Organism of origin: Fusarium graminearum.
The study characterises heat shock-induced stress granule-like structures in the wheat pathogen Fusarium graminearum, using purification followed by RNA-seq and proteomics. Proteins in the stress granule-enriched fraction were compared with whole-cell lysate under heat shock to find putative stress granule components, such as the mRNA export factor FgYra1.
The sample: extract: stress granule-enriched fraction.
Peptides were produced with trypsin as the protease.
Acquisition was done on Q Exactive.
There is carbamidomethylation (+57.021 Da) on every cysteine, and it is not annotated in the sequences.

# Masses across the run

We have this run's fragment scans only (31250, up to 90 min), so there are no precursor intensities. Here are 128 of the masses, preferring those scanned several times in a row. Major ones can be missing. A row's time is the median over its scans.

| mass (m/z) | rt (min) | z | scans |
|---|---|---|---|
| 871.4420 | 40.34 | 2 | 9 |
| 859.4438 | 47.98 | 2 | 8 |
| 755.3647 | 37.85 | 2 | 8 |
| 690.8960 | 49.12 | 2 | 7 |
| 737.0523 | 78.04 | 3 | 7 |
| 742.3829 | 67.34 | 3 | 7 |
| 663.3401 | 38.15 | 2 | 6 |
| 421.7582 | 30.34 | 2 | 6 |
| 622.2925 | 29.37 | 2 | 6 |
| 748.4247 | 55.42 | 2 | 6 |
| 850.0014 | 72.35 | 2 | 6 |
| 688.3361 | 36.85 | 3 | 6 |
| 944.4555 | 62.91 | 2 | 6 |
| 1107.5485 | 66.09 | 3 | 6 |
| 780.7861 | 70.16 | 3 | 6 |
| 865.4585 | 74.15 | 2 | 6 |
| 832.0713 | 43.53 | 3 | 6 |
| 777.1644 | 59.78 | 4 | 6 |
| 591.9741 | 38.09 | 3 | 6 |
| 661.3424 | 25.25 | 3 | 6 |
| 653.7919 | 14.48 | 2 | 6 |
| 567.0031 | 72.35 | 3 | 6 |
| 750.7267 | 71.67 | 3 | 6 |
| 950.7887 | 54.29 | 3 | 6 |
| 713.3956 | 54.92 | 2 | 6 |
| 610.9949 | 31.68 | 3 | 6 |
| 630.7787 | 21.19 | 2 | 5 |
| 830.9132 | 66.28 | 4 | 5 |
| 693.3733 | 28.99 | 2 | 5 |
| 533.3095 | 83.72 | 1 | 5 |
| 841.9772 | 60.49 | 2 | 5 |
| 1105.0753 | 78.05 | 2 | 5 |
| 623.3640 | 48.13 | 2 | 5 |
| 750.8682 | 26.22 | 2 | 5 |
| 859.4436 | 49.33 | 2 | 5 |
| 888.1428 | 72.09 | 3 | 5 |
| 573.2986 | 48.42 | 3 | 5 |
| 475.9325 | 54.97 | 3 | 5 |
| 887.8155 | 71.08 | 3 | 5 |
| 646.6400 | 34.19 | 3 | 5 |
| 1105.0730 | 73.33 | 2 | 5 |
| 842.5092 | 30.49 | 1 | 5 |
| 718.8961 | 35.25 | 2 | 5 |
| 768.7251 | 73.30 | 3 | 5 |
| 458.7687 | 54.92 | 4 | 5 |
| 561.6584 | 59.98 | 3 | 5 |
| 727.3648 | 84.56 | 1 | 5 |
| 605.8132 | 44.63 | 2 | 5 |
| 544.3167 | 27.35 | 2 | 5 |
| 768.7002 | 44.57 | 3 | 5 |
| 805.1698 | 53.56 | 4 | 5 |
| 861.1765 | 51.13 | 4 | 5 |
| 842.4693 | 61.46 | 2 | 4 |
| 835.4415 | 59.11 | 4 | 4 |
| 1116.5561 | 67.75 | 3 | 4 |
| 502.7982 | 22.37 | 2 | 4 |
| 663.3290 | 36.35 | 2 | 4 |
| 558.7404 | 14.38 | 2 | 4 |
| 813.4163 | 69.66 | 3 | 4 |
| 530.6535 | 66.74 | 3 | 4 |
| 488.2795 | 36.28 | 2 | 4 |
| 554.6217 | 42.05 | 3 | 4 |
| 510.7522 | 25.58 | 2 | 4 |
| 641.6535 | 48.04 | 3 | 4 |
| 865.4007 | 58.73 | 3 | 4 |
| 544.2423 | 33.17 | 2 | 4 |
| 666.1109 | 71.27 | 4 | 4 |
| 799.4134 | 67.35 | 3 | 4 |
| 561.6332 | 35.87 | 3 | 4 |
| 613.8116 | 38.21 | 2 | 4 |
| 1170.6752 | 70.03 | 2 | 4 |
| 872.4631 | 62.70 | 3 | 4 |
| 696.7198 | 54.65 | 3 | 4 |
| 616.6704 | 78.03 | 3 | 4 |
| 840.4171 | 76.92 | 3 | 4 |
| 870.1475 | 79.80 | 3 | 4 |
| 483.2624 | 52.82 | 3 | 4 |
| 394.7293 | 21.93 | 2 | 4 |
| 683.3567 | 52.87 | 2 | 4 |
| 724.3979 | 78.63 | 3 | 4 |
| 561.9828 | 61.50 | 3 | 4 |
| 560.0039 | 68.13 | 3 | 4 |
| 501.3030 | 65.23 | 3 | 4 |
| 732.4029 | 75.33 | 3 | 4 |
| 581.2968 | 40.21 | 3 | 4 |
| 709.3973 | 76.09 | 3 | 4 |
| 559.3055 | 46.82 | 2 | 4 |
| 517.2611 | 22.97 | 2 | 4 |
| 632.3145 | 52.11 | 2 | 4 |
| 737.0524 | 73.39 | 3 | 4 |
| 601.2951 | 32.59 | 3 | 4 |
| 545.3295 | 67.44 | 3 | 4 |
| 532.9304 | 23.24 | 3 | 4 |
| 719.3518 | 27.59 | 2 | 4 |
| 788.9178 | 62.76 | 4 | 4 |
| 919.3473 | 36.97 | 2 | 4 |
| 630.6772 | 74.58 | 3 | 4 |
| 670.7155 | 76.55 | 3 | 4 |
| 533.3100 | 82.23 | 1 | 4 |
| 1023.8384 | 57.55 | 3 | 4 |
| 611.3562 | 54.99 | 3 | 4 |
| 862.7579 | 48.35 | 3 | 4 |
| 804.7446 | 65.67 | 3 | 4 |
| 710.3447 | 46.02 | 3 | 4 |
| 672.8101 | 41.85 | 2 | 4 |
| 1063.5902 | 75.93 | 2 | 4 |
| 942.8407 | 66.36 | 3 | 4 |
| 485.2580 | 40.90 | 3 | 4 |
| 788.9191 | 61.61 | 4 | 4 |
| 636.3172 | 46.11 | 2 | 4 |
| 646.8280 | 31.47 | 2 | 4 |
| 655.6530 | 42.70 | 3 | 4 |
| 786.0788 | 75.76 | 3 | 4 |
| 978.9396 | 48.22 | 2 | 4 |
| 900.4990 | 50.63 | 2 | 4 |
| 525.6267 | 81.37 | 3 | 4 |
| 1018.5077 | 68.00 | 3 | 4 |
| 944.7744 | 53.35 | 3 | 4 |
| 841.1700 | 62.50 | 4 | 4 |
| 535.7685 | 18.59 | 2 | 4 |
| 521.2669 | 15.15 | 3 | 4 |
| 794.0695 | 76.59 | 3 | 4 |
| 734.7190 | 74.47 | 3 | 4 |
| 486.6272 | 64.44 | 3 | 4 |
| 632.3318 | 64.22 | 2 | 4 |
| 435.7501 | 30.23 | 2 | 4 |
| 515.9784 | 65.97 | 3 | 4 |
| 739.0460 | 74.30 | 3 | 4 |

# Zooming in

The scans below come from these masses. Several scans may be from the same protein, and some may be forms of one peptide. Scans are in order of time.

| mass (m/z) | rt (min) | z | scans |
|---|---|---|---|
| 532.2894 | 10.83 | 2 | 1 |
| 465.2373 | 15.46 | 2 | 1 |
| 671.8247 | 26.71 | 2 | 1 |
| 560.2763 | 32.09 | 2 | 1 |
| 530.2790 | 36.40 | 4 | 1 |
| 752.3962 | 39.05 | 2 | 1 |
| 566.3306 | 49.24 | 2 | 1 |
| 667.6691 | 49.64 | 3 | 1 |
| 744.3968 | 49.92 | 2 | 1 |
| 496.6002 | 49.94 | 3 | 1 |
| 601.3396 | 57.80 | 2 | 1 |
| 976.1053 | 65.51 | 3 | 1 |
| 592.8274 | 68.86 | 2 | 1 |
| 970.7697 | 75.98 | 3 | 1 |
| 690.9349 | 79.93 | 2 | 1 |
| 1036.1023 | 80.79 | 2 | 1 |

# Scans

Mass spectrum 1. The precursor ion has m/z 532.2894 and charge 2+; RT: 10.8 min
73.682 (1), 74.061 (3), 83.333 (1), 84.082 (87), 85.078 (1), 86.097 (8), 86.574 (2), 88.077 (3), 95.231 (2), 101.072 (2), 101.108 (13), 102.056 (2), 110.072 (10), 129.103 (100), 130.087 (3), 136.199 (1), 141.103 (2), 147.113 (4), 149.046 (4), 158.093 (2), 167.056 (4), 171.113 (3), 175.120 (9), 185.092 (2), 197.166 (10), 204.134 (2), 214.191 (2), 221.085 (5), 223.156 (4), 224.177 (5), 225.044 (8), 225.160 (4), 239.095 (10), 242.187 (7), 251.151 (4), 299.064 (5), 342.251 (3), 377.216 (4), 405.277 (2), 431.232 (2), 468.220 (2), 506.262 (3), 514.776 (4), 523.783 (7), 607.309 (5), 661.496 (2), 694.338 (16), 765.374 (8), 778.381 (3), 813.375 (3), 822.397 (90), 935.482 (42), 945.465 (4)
Assigned peaks:
74.06 T immonium
84.08 K-NH3 immonium
86.10 L/I immonium
101.11 a1
102.06 E immonium
158.09 y1-NH3
171.11 int(LG)
175.12 y1
214.19 a2
224.18 b2-H2O
225.16 b2-NH3
242.19 b2
377.22 y3
506.26 y4
523.78 p-NH3 2+
607.31 y5
694.34 y6
765.37 y7
822.40 y8
935.48 y9
Sequence: KLGASTETTR (near certain, 99%)
Protein: DNA replication complex GINS protein PSF2 (PSF2, Q4IC11, Gibberella zeae)

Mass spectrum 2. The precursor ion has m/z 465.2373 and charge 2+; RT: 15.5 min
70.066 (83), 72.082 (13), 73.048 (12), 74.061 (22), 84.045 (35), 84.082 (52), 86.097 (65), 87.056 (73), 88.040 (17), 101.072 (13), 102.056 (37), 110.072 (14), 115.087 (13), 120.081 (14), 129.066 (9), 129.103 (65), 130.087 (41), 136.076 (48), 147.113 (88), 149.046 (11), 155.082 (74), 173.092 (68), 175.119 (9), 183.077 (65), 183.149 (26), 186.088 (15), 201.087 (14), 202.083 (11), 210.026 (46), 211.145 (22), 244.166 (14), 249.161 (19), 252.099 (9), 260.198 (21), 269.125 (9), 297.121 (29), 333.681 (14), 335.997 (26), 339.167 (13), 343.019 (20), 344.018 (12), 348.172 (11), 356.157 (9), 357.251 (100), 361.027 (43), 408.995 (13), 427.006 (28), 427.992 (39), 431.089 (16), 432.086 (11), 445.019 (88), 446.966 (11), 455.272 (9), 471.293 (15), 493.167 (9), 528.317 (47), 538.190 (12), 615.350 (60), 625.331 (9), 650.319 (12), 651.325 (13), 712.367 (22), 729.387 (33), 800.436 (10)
Assigned peaks:
70.07 P immonium
84.05 E-H2O immonium
84.08 K-NH3 immonium
86.10 L/I immonium
87.06 N immonium
102.06 a1
129.10 y1-H2O
130.09 y1-NH3
147.11 y1
173.09 a2
183.08 b2-H2O
183.15 int(PL-CO)
186.09 int(AN)
201.09 b2
202.08 int(NS)
211.15 int(PL)
260.20 y2
269.13 int(GNP)
297.12 b3-H2O
356.16 int(SGNP)
357.25 y3
471.29 y4
528.32 y5
615.35 y6
712.37 y7-NH3
729.39 y7
800.44 y8
Sequence: EANSGNPLK (near certain, 99%)
Protein: Serine hydrolase domain-containing protein (MDCFG202_LOCUS358351, A0A4V6J8M6, Gibberella zeae)

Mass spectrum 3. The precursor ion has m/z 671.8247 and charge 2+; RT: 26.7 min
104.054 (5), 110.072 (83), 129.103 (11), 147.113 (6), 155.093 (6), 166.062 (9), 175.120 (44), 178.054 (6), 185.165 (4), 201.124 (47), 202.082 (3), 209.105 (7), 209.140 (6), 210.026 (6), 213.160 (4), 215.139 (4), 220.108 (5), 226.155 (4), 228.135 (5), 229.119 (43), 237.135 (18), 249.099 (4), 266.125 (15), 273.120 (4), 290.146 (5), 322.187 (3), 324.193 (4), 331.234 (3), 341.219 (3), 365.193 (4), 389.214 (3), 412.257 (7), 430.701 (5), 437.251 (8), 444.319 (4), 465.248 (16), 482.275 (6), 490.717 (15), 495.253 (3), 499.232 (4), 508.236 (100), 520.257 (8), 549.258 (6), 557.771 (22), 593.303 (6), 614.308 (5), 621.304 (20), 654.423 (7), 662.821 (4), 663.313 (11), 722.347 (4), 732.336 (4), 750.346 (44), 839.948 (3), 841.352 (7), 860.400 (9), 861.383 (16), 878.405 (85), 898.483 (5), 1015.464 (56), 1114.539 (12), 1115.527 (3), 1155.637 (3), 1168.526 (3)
Assigned peaks:
104.05 M immonium
110.07 H immonium
175.12 y1
185.17 int(IV-CO)
201.12 a2
209.14 int(VH-CO)
213.16 int(IV)
229.12 b2
237.14 int(VH)
266.13 int(HQ)
273.12 y2-NH3
290.15 y2
365.19 int(VHQ)
389.21 y3
430.70 y7-H2O 2+
437.25 a4
465.25 b4
499.23 y8-H2O 2+
508.24 y8 2+
520.26 y4
549.26 y9-NH3 2+
557.77 y9 2+
593.30 b5
614.31 y10 2+
621.30 y5
662.82 p-H2O 2+
663.31 p-NH3 2+
722.35 b6
732.34 y6-H2O
750.35 y6
860.40 y7-H2O
861.38 y7-NH3
878.41 y7
1015.46 y8
1114.54 y9
1168.53 b10
Sequence: DIVHQETMVDR (near certain, 99%)
Protein: DNA replication complex GINS protein PSF2 (PSF2, Q4IC11, Gibberella zeae)

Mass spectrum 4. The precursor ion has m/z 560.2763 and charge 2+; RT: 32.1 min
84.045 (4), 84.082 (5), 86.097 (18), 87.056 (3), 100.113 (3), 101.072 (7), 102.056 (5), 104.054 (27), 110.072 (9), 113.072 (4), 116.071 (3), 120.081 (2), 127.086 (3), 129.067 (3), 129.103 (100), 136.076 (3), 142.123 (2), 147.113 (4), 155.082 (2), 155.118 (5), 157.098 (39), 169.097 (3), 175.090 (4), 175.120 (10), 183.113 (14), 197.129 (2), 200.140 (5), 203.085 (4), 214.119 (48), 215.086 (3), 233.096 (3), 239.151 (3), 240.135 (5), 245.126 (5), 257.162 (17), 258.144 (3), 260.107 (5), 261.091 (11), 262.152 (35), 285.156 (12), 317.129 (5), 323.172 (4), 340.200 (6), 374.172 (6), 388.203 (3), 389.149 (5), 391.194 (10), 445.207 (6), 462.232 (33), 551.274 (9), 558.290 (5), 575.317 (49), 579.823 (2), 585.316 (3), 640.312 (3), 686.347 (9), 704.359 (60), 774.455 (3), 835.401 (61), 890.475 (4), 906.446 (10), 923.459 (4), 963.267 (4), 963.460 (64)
Assigned peaks:
84.05 E-H2O immonium
86.10 L/I immonium
101.07 int(GA-CO)
102.06 E immonium
104.05 M immonium
129.07 int(GA)
129.10 a2
157.10 b2
175.09 int(AM-CO)
175.12 y1
203.09 int(AM)
214.12 b3
233.10 int(ME-CO)
245.13 y2-NH3
257.16 a4
260.11 int(GAM)
261.09 int(ME)
262.15 y2
285.16 b4
374.17 y3-NH3
389.15 int(GAME)
391.19 y3
445.21 y4-NH3
462.23 y4
551.27 p-H2O 2+
558.29 y5-NH3
575.32 y5
640.31 b7-H2O
686.35 y6-H2O
704.36 y6
835.40 y7
906.45 y8
963.46 y9
Sequence: GVGAMELAESR (near certain, 99%)
Protein: DNA replication complex GINS protein PSF2 (PSF2, Q4IC11, Gibberella zeae)

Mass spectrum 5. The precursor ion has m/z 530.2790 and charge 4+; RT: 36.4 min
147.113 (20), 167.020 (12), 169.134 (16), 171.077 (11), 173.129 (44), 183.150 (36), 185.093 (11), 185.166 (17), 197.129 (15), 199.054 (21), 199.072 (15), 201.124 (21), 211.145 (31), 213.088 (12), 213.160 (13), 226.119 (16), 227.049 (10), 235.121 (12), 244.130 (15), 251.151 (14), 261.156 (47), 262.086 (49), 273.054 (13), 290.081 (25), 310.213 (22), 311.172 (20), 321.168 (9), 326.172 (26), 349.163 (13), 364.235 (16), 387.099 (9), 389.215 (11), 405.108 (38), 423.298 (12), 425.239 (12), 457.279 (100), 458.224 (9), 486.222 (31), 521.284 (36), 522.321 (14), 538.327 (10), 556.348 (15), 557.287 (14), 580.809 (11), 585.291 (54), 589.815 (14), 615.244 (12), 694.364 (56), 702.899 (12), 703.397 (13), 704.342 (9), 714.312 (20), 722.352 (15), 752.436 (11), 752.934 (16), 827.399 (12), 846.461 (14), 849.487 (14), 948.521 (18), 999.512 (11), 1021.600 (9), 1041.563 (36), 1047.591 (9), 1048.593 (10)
Assigned peaks:
147.11 y1
244.13 y2-NH3
261.16 y2
262.09 a2
290.08 b2
310.21 int(PLV)
311.17 int(PVN)
326.17 int(DPL)
349.16 int(HPGG)
364.24 int(LIH)
387.10 b3-H2O
405.11 b3
423.30 int(PLVL)
425.24 int(DPLV)
457.28 y4
486.22 int(PGGHH)
521.28 y10 2+
556.35 y5
585.29 int(PGGHHV)
589.82 y11 2+
615.24 b5
702.90 y13 2+
703.40 y13 2+ isotope
704.34 b13-H2O 2+
714.31 b6
752.44 y14 2+
752.93 y14 2+ isotope
827.40 b7
1041.56 y10
Sequence: CEDPLVLIHPGGHHVPVNK (near certain, 99%)
Protein: Serine hydrolase domain-containing protein (MDCFG202_LOCUS358351, A0A4V6J8M6, Gibberella zeae)

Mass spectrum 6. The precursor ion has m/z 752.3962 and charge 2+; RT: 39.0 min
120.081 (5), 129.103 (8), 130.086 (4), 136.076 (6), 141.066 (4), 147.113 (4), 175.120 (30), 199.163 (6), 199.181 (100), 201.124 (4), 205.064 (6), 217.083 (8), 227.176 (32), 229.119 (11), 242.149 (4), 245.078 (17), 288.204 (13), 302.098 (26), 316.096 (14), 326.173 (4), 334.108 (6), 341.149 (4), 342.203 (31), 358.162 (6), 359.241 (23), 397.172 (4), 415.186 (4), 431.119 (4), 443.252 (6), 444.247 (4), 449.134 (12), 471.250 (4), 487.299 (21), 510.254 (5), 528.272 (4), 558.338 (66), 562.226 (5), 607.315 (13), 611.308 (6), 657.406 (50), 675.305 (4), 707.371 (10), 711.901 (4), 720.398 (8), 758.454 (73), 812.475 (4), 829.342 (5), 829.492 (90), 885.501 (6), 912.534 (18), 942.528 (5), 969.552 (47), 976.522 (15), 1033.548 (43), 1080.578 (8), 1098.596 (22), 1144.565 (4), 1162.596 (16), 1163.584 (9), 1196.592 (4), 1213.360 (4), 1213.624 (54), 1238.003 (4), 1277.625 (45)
Assigned peaks:
175.12 y1
199.18 a2
201.12 int(TV)
205.06 int(GM(ox))
217.08 int(DE-CO)
227.18 b2
229.12 int(LD)
245.08 int(DE)
288.20 y2
302.10 int(DEG)
316.10 int(EGM(ox)-H2O)
334.11 int(EGM(ox))
342.20 b3
358.16 int(LDE)
359.24 y3
415.19 int(LDEG)
443.25 a4
449.13 int(DEGM(ox))
471.25 b4
487.30 y4
510.25 b5-H2O
528.27 b5
558.34 y5
611.31 b6-CH4SO
657.41 y6
675.31 b6
720.40 p-CH4SO 2+
758.45 y7
829.49 y8
912.53 y9-CH4SO
969.55 y10-CH4SO
976.52 y9
1033.55 y10
1098.60 y11-CH4SO
1162.60 y11
1213.62 y12-CH4SO
1277.63 y12
Sequence: LLDEGM(ox)ATVAQAIR (near certain, 99%)
Protein: Serine hydrolase domain-containing protein (MDCFG202_LOCUS358351, A0A4V6J8M6, Gibberella zeae)

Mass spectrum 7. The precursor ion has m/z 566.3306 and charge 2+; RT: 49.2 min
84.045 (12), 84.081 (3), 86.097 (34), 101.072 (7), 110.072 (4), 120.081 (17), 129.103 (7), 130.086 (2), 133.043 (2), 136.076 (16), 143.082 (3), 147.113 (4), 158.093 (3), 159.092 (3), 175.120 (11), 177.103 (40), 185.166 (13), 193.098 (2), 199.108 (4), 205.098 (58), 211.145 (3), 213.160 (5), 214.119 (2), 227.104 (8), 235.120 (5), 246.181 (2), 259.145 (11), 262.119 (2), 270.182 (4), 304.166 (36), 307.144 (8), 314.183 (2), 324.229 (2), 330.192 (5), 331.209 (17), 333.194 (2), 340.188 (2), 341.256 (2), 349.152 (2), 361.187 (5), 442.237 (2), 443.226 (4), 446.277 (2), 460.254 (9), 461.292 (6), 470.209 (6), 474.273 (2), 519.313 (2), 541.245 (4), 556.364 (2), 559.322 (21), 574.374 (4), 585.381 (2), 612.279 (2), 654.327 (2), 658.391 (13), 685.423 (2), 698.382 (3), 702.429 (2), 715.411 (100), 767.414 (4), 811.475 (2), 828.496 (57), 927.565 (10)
Assigned peaks:
84.05 E-H2O immonium
86.10 L/I immonium
120.08 F immonium
158.09 y1-NH3
175.12 y1
177.10 a2
185.17 int(VI-CO)
205.10 b2
213.16 int(VI)
270.18 int(VIG)
304.17 b3
314.18 y3-NH3
331.21 y3
443.23 y4-NH3
446.28 a5
460.25 y4
474.27 b5
559.32 y5
658.39 y6
698.38 y7-NH3
715.41 y7
811.48 y8-NH3
828.50 y8
927.57 y9
Sequence: GFVIGVVEGVR (near certain, 99%)
Protein: DNA replication complex GINS protein PSF2 (PSF2, Q4IC11, Gibberella zeae)
Likely also present: HPLLIQPELIAYCK, 3+, precursor 565.65. Ions: y1 147.11, b2 235.12, y2 307.14, b4 461.29, y3 470.21, y4 541.25, b5 574.37, y5 654.33, b6 702.43, y6 767.41

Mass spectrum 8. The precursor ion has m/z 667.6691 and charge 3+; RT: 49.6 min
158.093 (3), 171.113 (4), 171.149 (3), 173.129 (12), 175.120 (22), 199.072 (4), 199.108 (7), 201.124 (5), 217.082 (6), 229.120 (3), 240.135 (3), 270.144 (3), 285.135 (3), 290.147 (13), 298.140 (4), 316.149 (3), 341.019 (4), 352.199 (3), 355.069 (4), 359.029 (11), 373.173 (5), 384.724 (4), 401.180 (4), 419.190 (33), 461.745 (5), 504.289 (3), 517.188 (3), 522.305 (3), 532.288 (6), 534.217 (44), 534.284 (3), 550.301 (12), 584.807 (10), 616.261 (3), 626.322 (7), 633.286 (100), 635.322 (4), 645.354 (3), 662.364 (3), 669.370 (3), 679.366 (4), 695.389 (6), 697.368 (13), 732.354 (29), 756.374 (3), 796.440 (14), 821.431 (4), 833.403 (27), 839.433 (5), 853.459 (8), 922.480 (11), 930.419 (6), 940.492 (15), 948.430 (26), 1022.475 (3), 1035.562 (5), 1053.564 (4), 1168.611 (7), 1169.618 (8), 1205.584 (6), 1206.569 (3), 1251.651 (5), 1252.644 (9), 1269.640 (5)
Assigned peaks:
158.09 y1-NH3
171.11 a2
173.13 int(SL-CO)
175.12 y1
199.07 int(DT-H2O)
199.11 b2
201.12 int(SL)
217.08 int(DT)
229.12 int(LD)
285.14 int(HF)
290.15 y2
298.14 int(SLD-H2O)
316.15 int(SLD)
352.20 int(TLH)
373.17 int(GSLD)
401.18 y3-H2O
419.19 y3
461.75 b9-H2O 2+
517.19 y4-NH3
522.31 a5
532.29 b5-H2O
534.22 y4
550.30 b5
584.81 b11 2+
616.26 y5-NH3
626.32 b12-H2O 2+
633.29 y5
669.37 a6
695.39 int(PTLHFV)
697.37 b6
732.35 y6
796.44 b7
833.40 y7
853.46 b8
922.48 b9-H2O
930.42 y8-H2O
940.49 b9
948.43 y8
1035.56 b10-H2O
1168.61 b11
1169.62 b11 isotope
1251.65 b12-H2O
Sequence: TPTLHFVGSLDTVVDEDR (near certain, 99%)
Protein: Serine hydrolase domain-containing protein (MDCFG202_LOCUS358351, A0A4V6J8M6, Gibberella zeae)

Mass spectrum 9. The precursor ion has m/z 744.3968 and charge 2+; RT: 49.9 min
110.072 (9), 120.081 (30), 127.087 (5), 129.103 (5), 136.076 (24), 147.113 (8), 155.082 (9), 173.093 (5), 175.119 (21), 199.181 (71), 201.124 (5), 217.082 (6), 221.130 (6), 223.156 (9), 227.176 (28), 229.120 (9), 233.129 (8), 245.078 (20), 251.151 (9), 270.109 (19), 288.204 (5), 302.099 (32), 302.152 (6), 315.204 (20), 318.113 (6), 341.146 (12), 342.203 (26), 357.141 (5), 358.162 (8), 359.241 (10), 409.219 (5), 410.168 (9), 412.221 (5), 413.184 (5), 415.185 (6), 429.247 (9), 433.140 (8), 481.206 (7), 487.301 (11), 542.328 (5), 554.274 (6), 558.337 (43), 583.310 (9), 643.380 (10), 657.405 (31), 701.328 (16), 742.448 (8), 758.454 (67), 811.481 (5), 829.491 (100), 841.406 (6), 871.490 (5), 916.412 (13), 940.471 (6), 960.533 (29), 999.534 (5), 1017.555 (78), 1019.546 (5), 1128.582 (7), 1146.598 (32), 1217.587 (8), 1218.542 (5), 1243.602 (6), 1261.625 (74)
Relative to scan 6, the neutral mass is about 16.00 Da lighter. Shared peaks include scan 6's y1, y2, y3, y4, y5, y6, y7 and y8. Shifted by that mass: scan 6's y9 to 960.53, y10 to 1017.56, y11 to 1146.60, y12 to 1261.63.
Assigned peaks:
155.08 int(AT-H2O)
173.09 int(AT)
175.12 y1
199.18 a2
201.12 int(TV)
217.08 int(DE-CO)
227.18 b2
229.12 int(LD)
245.08 int(DE)
288.20 y2
302.10 int(DEG)
318.11 int(EGM)
342.20 b3
358.16 int(LDE)
359.24 y3
415.19 int(LDEG)
433.14 int(DEGM)
487.30 y4
558.34 y5
657.41 y6
758.45 y7
811.48 y8-H2O
829.49 y8
960.53 y9
1017.56 y10
1128.58 y11-H2O
1146.60 y11
1261.63 y12
Sequence: LLDEGMATVAQAIR (near certain, 99%)
Protein: Serine hydrolase domain-containing protein (MDCFG202_LOCUS358351, A0A4V6J8M6, Gibberella zeae)

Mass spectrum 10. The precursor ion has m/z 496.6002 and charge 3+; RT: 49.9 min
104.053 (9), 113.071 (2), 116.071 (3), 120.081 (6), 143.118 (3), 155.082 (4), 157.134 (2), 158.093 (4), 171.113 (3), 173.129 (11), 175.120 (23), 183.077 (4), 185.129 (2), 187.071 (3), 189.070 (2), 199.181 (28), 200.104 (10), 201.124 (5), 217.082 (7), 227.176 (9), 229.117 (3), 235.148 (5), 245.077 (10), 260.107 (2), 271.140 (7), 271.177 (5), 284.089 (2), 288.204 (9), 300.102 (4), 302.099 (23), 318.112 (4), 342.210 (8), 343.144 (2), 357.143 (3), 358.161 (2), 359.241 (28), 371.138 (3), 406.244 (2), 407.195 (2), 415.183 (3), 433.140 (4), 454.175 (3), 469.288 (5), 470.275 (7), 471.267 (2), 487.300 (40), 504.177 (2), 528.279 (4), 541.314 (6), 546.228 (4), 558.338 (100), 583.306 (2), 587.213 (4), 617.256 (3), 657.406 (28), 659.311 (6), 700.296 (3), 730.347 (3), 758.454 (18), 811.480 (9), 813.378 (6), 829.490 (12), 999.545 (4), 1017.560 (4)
Same neutral mass as scan 9, in a different charge state and at about the same time. The peaks in common include scan 9's y2, y3, y4, y5, y6, y7, y8 and y10.
Assigned peaks:
104.05 M immonium
143.12 int(VA-CO)
157.13 int(AI-CO)
158.09 y1-NH3
171.11 int(VA)
173.13 int(TV-CO)
175.12 y1
185.13 int(AI)
187.07 int(EG)
189.07 int(GM)
199.18 a2
200.10 int(AQ)
201.12 int(TV)
217.08 int(DE-CO)
227.18 b2
229.12 int(LD)
245.08 int(DE)
260.11 int(GMA)
271.14 int(AQA)
271.18 y2-NH3
284.09 int(DEG-H2O)
288.20 y2
300.10 int(EGM-H2O)
302.10 int(DEG)
318.11 int(EGM)
358.16 int(LDE)
359.24 y3
406.24 y8-H2O 2+
415.18 int(LDEG)
433.14 int(DEGM)
469.29 y4-H2O
470.28 y4-NH3
487.30 y4
541.31 y5-NH3
558.34 y5
657.41 y6
659.31 b6
730.35 b7
758.45 y7
811.48 y8-H2O
813.38 b8-H2O
829.49 y8
999.55 y10-H2O
1017.56 y10
Sequence: LLDEGMATVAQAIR (near certain, 99%)
Protein: Serine hydrolase domain-containing protein (MDCFG202_LOCUS358351, A0A4V6J8M6, Gibberella zeae)

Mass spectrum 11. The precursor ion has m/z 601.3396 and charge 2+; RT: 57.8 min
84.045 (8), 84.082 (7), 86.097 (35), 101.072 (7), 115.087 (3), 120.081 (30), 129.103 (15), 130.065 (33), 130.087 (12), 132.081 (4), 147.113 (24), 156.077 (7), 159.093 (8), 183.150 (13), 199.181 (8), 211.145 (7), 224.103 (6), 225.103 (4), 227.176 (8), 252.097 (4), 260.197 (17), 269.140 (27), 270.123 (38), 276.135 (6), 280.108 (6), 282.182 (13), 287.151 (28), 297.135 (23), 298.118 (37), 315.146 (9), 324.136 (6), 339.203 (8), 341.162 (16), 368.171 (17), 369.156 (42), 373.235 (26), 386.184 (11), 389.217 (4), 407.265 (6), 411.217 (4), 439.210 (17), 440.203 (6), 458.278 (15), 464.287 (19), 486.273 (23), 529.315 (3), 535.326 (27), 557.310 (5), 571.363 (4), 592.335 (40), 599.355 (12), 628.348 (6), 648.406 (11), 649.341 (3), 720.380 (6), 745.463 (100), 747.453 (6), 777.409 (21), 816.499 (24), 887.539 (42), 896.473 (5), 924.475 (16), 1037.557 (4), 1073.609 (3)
Assigned peaks:
84.05 Q-NH3 immonium
84.08 K-NH3 immonium
86.10 L/I immonium
101.07 a1
120.08 F immonium
129.10 y1-H2O
130.09 y1-NH3
147.11 y1
159.09 W immonium
183.15 int(PL-CO)
211.15 int(PL)
260.20 y2
276.14 int(AGF)
282.18 int(APL)
287.15 a2
297.14 b2-H2O
298.12 b2-NH3
315.15 b2
339.20 int(PLAG)
368.17 b3-H2O
369.16 b3-NH3
373.24 y7 2+
386.18 b3
389.22 int(LAGF)
407.27 y3
439.21 b4-H2O
464.29 y4
486.27 int(PLAGF)
535.33 y5
592.34 p-H2O 2+
599.36 int(PLAGFI)
648.41 y6
649.34 b6-H2O
720.38 b7-H2O
745.46 y7
777.41 b8-H2O
816.50 y8
887.54 y9
924.48 b9-H2O
1037.56 b10-H2O
1073.61 y10
Sequence: QWAAPLAGFIK (near certain, 99%)
Protein: Serine hydrolase domain-containing protein (MDCFG202_LOCUS358351, A0A4V6J8M6, Gibberella zeae)

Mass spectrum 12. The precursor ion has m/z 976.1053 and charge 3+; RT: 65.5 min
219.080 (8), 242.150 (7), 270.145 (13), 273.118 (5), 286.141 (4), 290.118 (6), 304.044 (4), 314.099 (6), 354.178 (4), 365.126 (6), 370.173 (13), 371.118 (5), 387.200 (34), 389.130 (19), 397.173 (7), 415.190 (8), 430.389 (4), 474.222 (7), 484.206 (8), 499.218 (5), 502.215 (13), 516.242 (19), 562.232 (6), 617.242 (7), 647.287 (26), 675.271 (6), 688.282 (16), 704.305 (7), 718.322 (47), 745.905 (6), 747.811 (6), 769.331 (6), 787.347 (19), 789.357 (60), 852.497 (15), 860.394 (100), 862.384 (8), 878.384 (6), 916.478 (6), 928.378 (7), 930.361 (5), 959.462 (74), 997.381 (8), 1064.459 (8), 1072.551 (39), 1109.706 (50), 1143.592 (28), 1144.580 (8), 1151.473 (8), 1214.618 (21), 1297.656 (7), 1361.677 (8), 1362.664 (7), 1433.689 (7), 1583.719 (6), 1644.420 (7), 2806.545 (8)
Assigned peaks:
219.08 int(AM(ox))
242.15 int(VAA)
273.12 y2-NH3
286.14 int(GID)
290.12 int(AAM(ox))
314.10 b3-H2O
365.13 int(CGF)
370.17 y3-NH3
371.12 b4-H2O
387.20 y3
389.13 b4
474.22 a5
484.21 b5-H2O
499.22 y4-NH3
502.22 b5
516.24 y4
617.24 b6
647.29 y5
688.28 b7
718.32 y6
769.33 b8-H2O
787.35 b8
789.36 y7
860.39 y8
959.46 y9
1072.55 y10
1143.59 y11
1151.47 b11
1214.62 y12
1297.66 y13-CH4SO
1361.68 y13
Sequence: DSEGIDAVCGFSQGAAM(ox)AALVAAAMEPDR (near certain, 99%)
Protein: Serine hydrolase domain-containing protein (MDCFG202_LOCUS358351, A0A4V6J8M6, Gibberella zeae)

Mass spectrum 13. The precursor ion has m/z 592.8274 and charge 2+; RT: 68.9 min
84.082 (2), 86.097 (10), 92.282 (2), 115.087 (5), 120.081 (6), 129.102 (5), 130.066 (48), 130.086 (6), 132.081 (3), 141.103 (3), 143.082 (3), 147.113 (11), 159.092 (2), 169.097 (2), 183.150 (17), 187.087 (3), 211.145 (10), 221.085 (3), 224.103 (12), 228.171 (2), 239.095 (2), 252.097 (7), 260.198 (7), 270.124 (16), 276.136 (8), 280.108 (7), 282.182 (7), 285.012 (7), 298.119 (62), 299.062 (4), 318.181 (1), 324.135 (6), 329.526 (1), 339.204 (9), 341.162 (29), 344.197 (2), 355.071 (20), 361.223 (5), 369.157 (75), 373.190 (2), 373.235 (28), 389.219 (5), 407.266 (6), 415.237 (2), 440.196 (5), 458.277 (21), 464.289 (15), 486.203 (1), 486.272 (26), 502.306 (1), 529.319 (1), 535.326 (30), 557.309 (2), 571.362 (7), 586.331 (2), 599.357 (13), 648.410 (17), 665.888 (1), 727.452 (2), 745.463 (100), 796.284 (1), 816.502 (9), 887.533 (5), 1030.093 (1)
Against scan 11, the neutral mass is about 17.02 Da lighter. Recurring here: scan 11's y3, y4, y5, y6, y7, y7 2+, y8 and y9. Shifted by that mass: scan 11's b2 to 298.12, b3 to 369.16.
Assigned peaks:
84.08 K-NH3 immonium
86.10 L/I immonium
115.09 int(AA-CO)
120.08 F immonium
129.10 y1-H2O
130.09 y1-NH3
141.10 int(AP-CO)
143.08 int(AA)
147.11 y1
159.09 W immonium
169.10 int(AP)
183.15 int(PL-CO)
211.15 int(PL)
260.20 y2
270.12 a2
276.14 int(AGF)
280.11 b2-H2O
282.18 int(APL)
298.12 b2
318.18 int(GFI)
339.20 int(PLAG)
341.16 a3
369.16 b3
373.24 y7 2+
389.22 int(LAGF)
407.27 y3
440.20 b4
464.29 y4
486.27 int(PLAGF)
535.33 y5
599.36 int(PLAGFI)
648.41 y6
745.46 y7
816.50 y8
887.53 y9
Sequence: (pyro)-QWAAPLAGFIK (near certain, 99%)
Protein: Serine hydrolase domain-containing protein (MDCFG202_LOCUS358351, A0A4V6J8M6, Gibberella zeae)

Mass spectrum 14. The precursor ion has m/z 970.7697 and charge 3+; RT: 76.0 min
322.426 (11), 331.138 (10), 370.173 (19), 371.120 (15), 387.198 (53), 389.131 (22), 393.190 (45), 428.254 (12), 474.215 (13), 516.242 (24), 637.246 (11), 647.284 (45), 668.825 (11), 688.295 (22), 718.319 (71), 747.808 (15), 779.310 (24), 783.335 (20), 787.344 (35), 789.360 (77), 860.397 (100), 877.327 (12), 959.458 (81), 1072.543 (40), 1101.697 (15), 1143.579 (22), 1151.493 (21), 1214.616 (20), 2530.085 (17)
Relative to scan 12, the neutral mass is about 16.01 Da lighter. Recurring here: scan 12's y5, y6, y7, y8, y9, y10, y11 and y12.
Assigned peaks:
370.17 y3-NH3
371.12 b4-H2O
387.20 y3
389.13 b4
516.24 y4
647.28 y5
718.32 y6
787.34 b8
789.36 y7
860.40 y8
959.46 y9
1072.54 y10
1143.58 y11
1214.62 y12
Sequence: DSEGIDAVCGFSQGAAMAALVAAAMEPDR (very likely, 90%)
Protein: Serine hydrolase domain-containing protein (MDCFG202_LOCUS358351, A0A4V6J8M6, Gibberella zeae)

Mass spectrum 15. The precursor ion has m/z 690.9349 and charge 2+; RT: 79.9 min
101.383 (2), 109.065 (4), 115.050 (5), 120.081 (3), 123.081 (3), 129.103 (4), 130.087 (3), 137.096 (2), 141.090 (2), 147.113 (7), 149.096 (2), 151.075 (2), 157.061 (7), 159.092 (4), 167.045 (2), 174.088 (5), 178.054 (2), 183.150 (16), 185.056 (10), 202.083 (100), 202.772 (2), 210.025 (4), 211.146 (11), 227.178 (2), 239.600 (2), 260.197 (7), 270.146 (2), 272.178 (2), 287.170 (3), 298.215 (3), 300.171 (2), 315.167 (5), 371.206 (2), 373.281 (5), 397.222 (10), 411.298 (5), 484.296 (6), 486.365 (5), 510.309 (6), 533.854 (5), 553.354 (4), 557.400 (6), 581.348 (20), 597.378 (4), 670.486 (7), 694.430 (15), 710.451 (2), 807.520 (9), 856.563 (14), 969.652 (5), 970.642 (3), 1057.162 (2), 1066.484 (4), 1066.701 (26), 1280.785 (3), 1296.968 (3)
Assigned peaks:
129.10 y1-H2O
130.09 y1-NH3
147.11 y1
159.09 W immonium
174.09 a2
183.15 int(LP-CO)
185.06 b2-NH3
202.08 b2
211.15 int(LP)
260.20 y2
272.18 int(LW-CO)
287.17 a3
298.22 int(LAI)
300.17 int(LW)
315.17 b3
371.21 int(WLA)
373.28 y3
397.22 int(PLW)
411.30 int(LAIL)
484.30 int(LWLA)
486.37 y4
510.31 int(LPLW)
533.85 y9 2+
557.40 y5
581.35 int(PLWLA)
670.49 y6
694.43 int(PLWLAI)
856.56 y7
969.65 y8
1066.70 y9
Sequence: SNLPLWLAILLK (near certain, 99%)
Protein: DNA replication complex GINS protein PSF2 (PSF2, Q4IC11, Gibberella zeae)

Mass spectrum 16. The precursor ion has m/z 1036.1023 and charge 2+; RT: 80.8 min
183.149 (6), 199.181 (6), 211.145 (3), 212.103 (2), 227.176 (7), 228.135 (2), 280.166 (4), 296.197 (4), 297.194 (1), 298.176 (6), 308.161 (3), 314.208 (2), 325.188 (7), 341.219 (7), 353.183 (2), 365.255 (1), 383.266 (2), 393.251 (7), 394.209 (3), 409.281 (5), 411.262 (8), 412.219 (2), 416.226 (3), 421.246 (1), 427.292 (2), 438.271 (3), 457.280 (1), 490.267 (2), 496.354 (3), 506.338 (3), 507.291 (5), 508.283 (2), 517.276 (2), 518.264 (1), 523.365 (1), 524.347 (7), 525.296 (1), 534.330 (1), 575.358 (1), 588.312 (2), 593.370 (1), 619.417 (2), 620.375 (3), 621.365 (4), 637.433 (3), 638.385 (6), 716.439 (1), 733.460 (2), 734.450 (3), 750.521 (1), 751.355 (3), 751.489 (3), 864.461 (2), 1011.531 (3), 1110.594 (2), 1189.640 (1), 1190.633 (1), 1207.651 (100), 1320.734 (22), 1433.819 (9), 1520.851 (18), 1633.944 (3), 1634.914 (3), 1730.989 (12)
Assigned peaks:
183.15 int(PI-CO)
199.18 a2
211.15 int(PI)
212.10 int(NP)
227.18 b2
228.14 int(LN)
280.17 int(PIS-H2O)
296.20 int(ISL-H2O)
298.18 int(PIS)
314.21 int(ISL)
325.19 int(LNP)
341.22 b3
411.26 int(PISL)
412.22 int(NPIS)
416.23 y4
421.25 b4-NH3
427.29 int(ISLL)
438.27 b4
457.28 int(LPVF)
517.28 y5
524.35 int(PISLL)
534.33 b5-NH3
588.31 y6
620.38 b6-H2O
621.37 b6-NH3
638.39 b6
733.46 b7-H2O
734.45 b7-NH3
864.46 y8
1011.53 y9
1110.59 y10
1189.64 y11-H2O
1190.63 y11-NH3
1207.65 y11
1320.73 y12
1433.82 y13
1520.85 y14
1633.94 y15
1730.99 y16
Sequence: LLNPISLLPVFLYATGPSR (near certain, 99%)
Protein: Serine hydrolase domain-containing protein (MDCFG202_LOCUS358351, A0A4V6J8M6, Gibberella zeae)

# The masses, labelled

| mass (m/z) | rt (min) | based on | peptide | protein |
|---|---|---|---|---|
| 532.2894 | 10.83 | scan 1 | KLGASTETTR | PSF2 |
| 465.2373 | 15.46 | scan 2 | EANSGNPLK | Serine hydrolase domain-containing protein (A0A4V6J8M6) |
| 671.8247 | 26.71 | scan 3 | DIVHQETMVDR | PSF2 |
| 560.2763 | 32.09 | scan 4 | GVGAMELAESR | PSF2 |
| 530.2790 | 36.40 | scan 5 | CEDPLVLIHPGGHHVPVNK | Serine hydrolase domain-containing protein (A0A4V6J8M6) |
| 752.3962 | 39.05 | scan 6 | LLDEGM(ox)ATVAQAIR | Serine hydrolase domain-containing protein (A0A4V6J8M6) |
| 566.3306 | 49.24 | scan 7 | GFVIGVVEGVR | PSF2 |
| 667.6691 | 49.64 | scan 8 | TPTLHFVGSLDTVVDEDR | Serine hydrolase domain-containing protein (A0A4V6J8M6) |
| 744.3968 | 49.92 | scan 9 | LLDEGMATVAQAIR | Serine hydrolase domain-containing protein (A0A4V6J8M6) |
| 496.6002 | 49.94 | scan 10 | LLDEGMATVAQAIR | Serine hydrolase domain-containing protein (A0A4V6J8M6) |
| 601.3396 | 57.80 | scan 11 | QWAAPLAGFIK | Serine hydrolase domain-containing protein (A0A4V6J8M6) |
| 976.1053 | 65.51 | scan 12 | DSEGIDAVCGFSQGAAM(ox)AALVAAAMEPDR | Serine hydrolase domain-containing protein (A0A4V6J8M6) |
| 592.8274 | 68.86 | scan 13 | (pyro)-QWAAPLAGFIK | Serine hydrolase domain-containing protein (A0A4V6J8M6) |
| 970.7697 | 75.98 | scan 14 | DSEGIDAVCGFSQGAAMAALVAAAMEPDR | Serine hydrolase domain-containing protein (A0A4V6J8M6) |
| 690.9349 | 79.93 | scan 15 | SNLPLWLAILLK | PSF2 |
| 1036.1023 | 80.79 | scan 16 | LLNPISLLPVFLYATGPSR | Serine hydrolase domain-containing protein (A0A4V6J8M6) |

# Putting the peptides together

- Scans 1, 3, 4, 7 and 15: 5 peptides of DNA replication complex GINS protein PSF2 (PSF2, Q4IC11, Gibberella zeae). These scans cover residues 50-61, 81-91 and 197-228 of its 250 residues.
- Scans 2, 5, 6, 8, 9, 10, 11, 12, 13, 14 and 16: 7 peptides of Serine hydrolase domain-containing protein (MDCFG202_LOCUS358351, A0A4V6J8M6, Gibberella zeae). These scans cover residues 86-104, 143-185, 201-209, 234-251 and 259-288 of its 300 residues.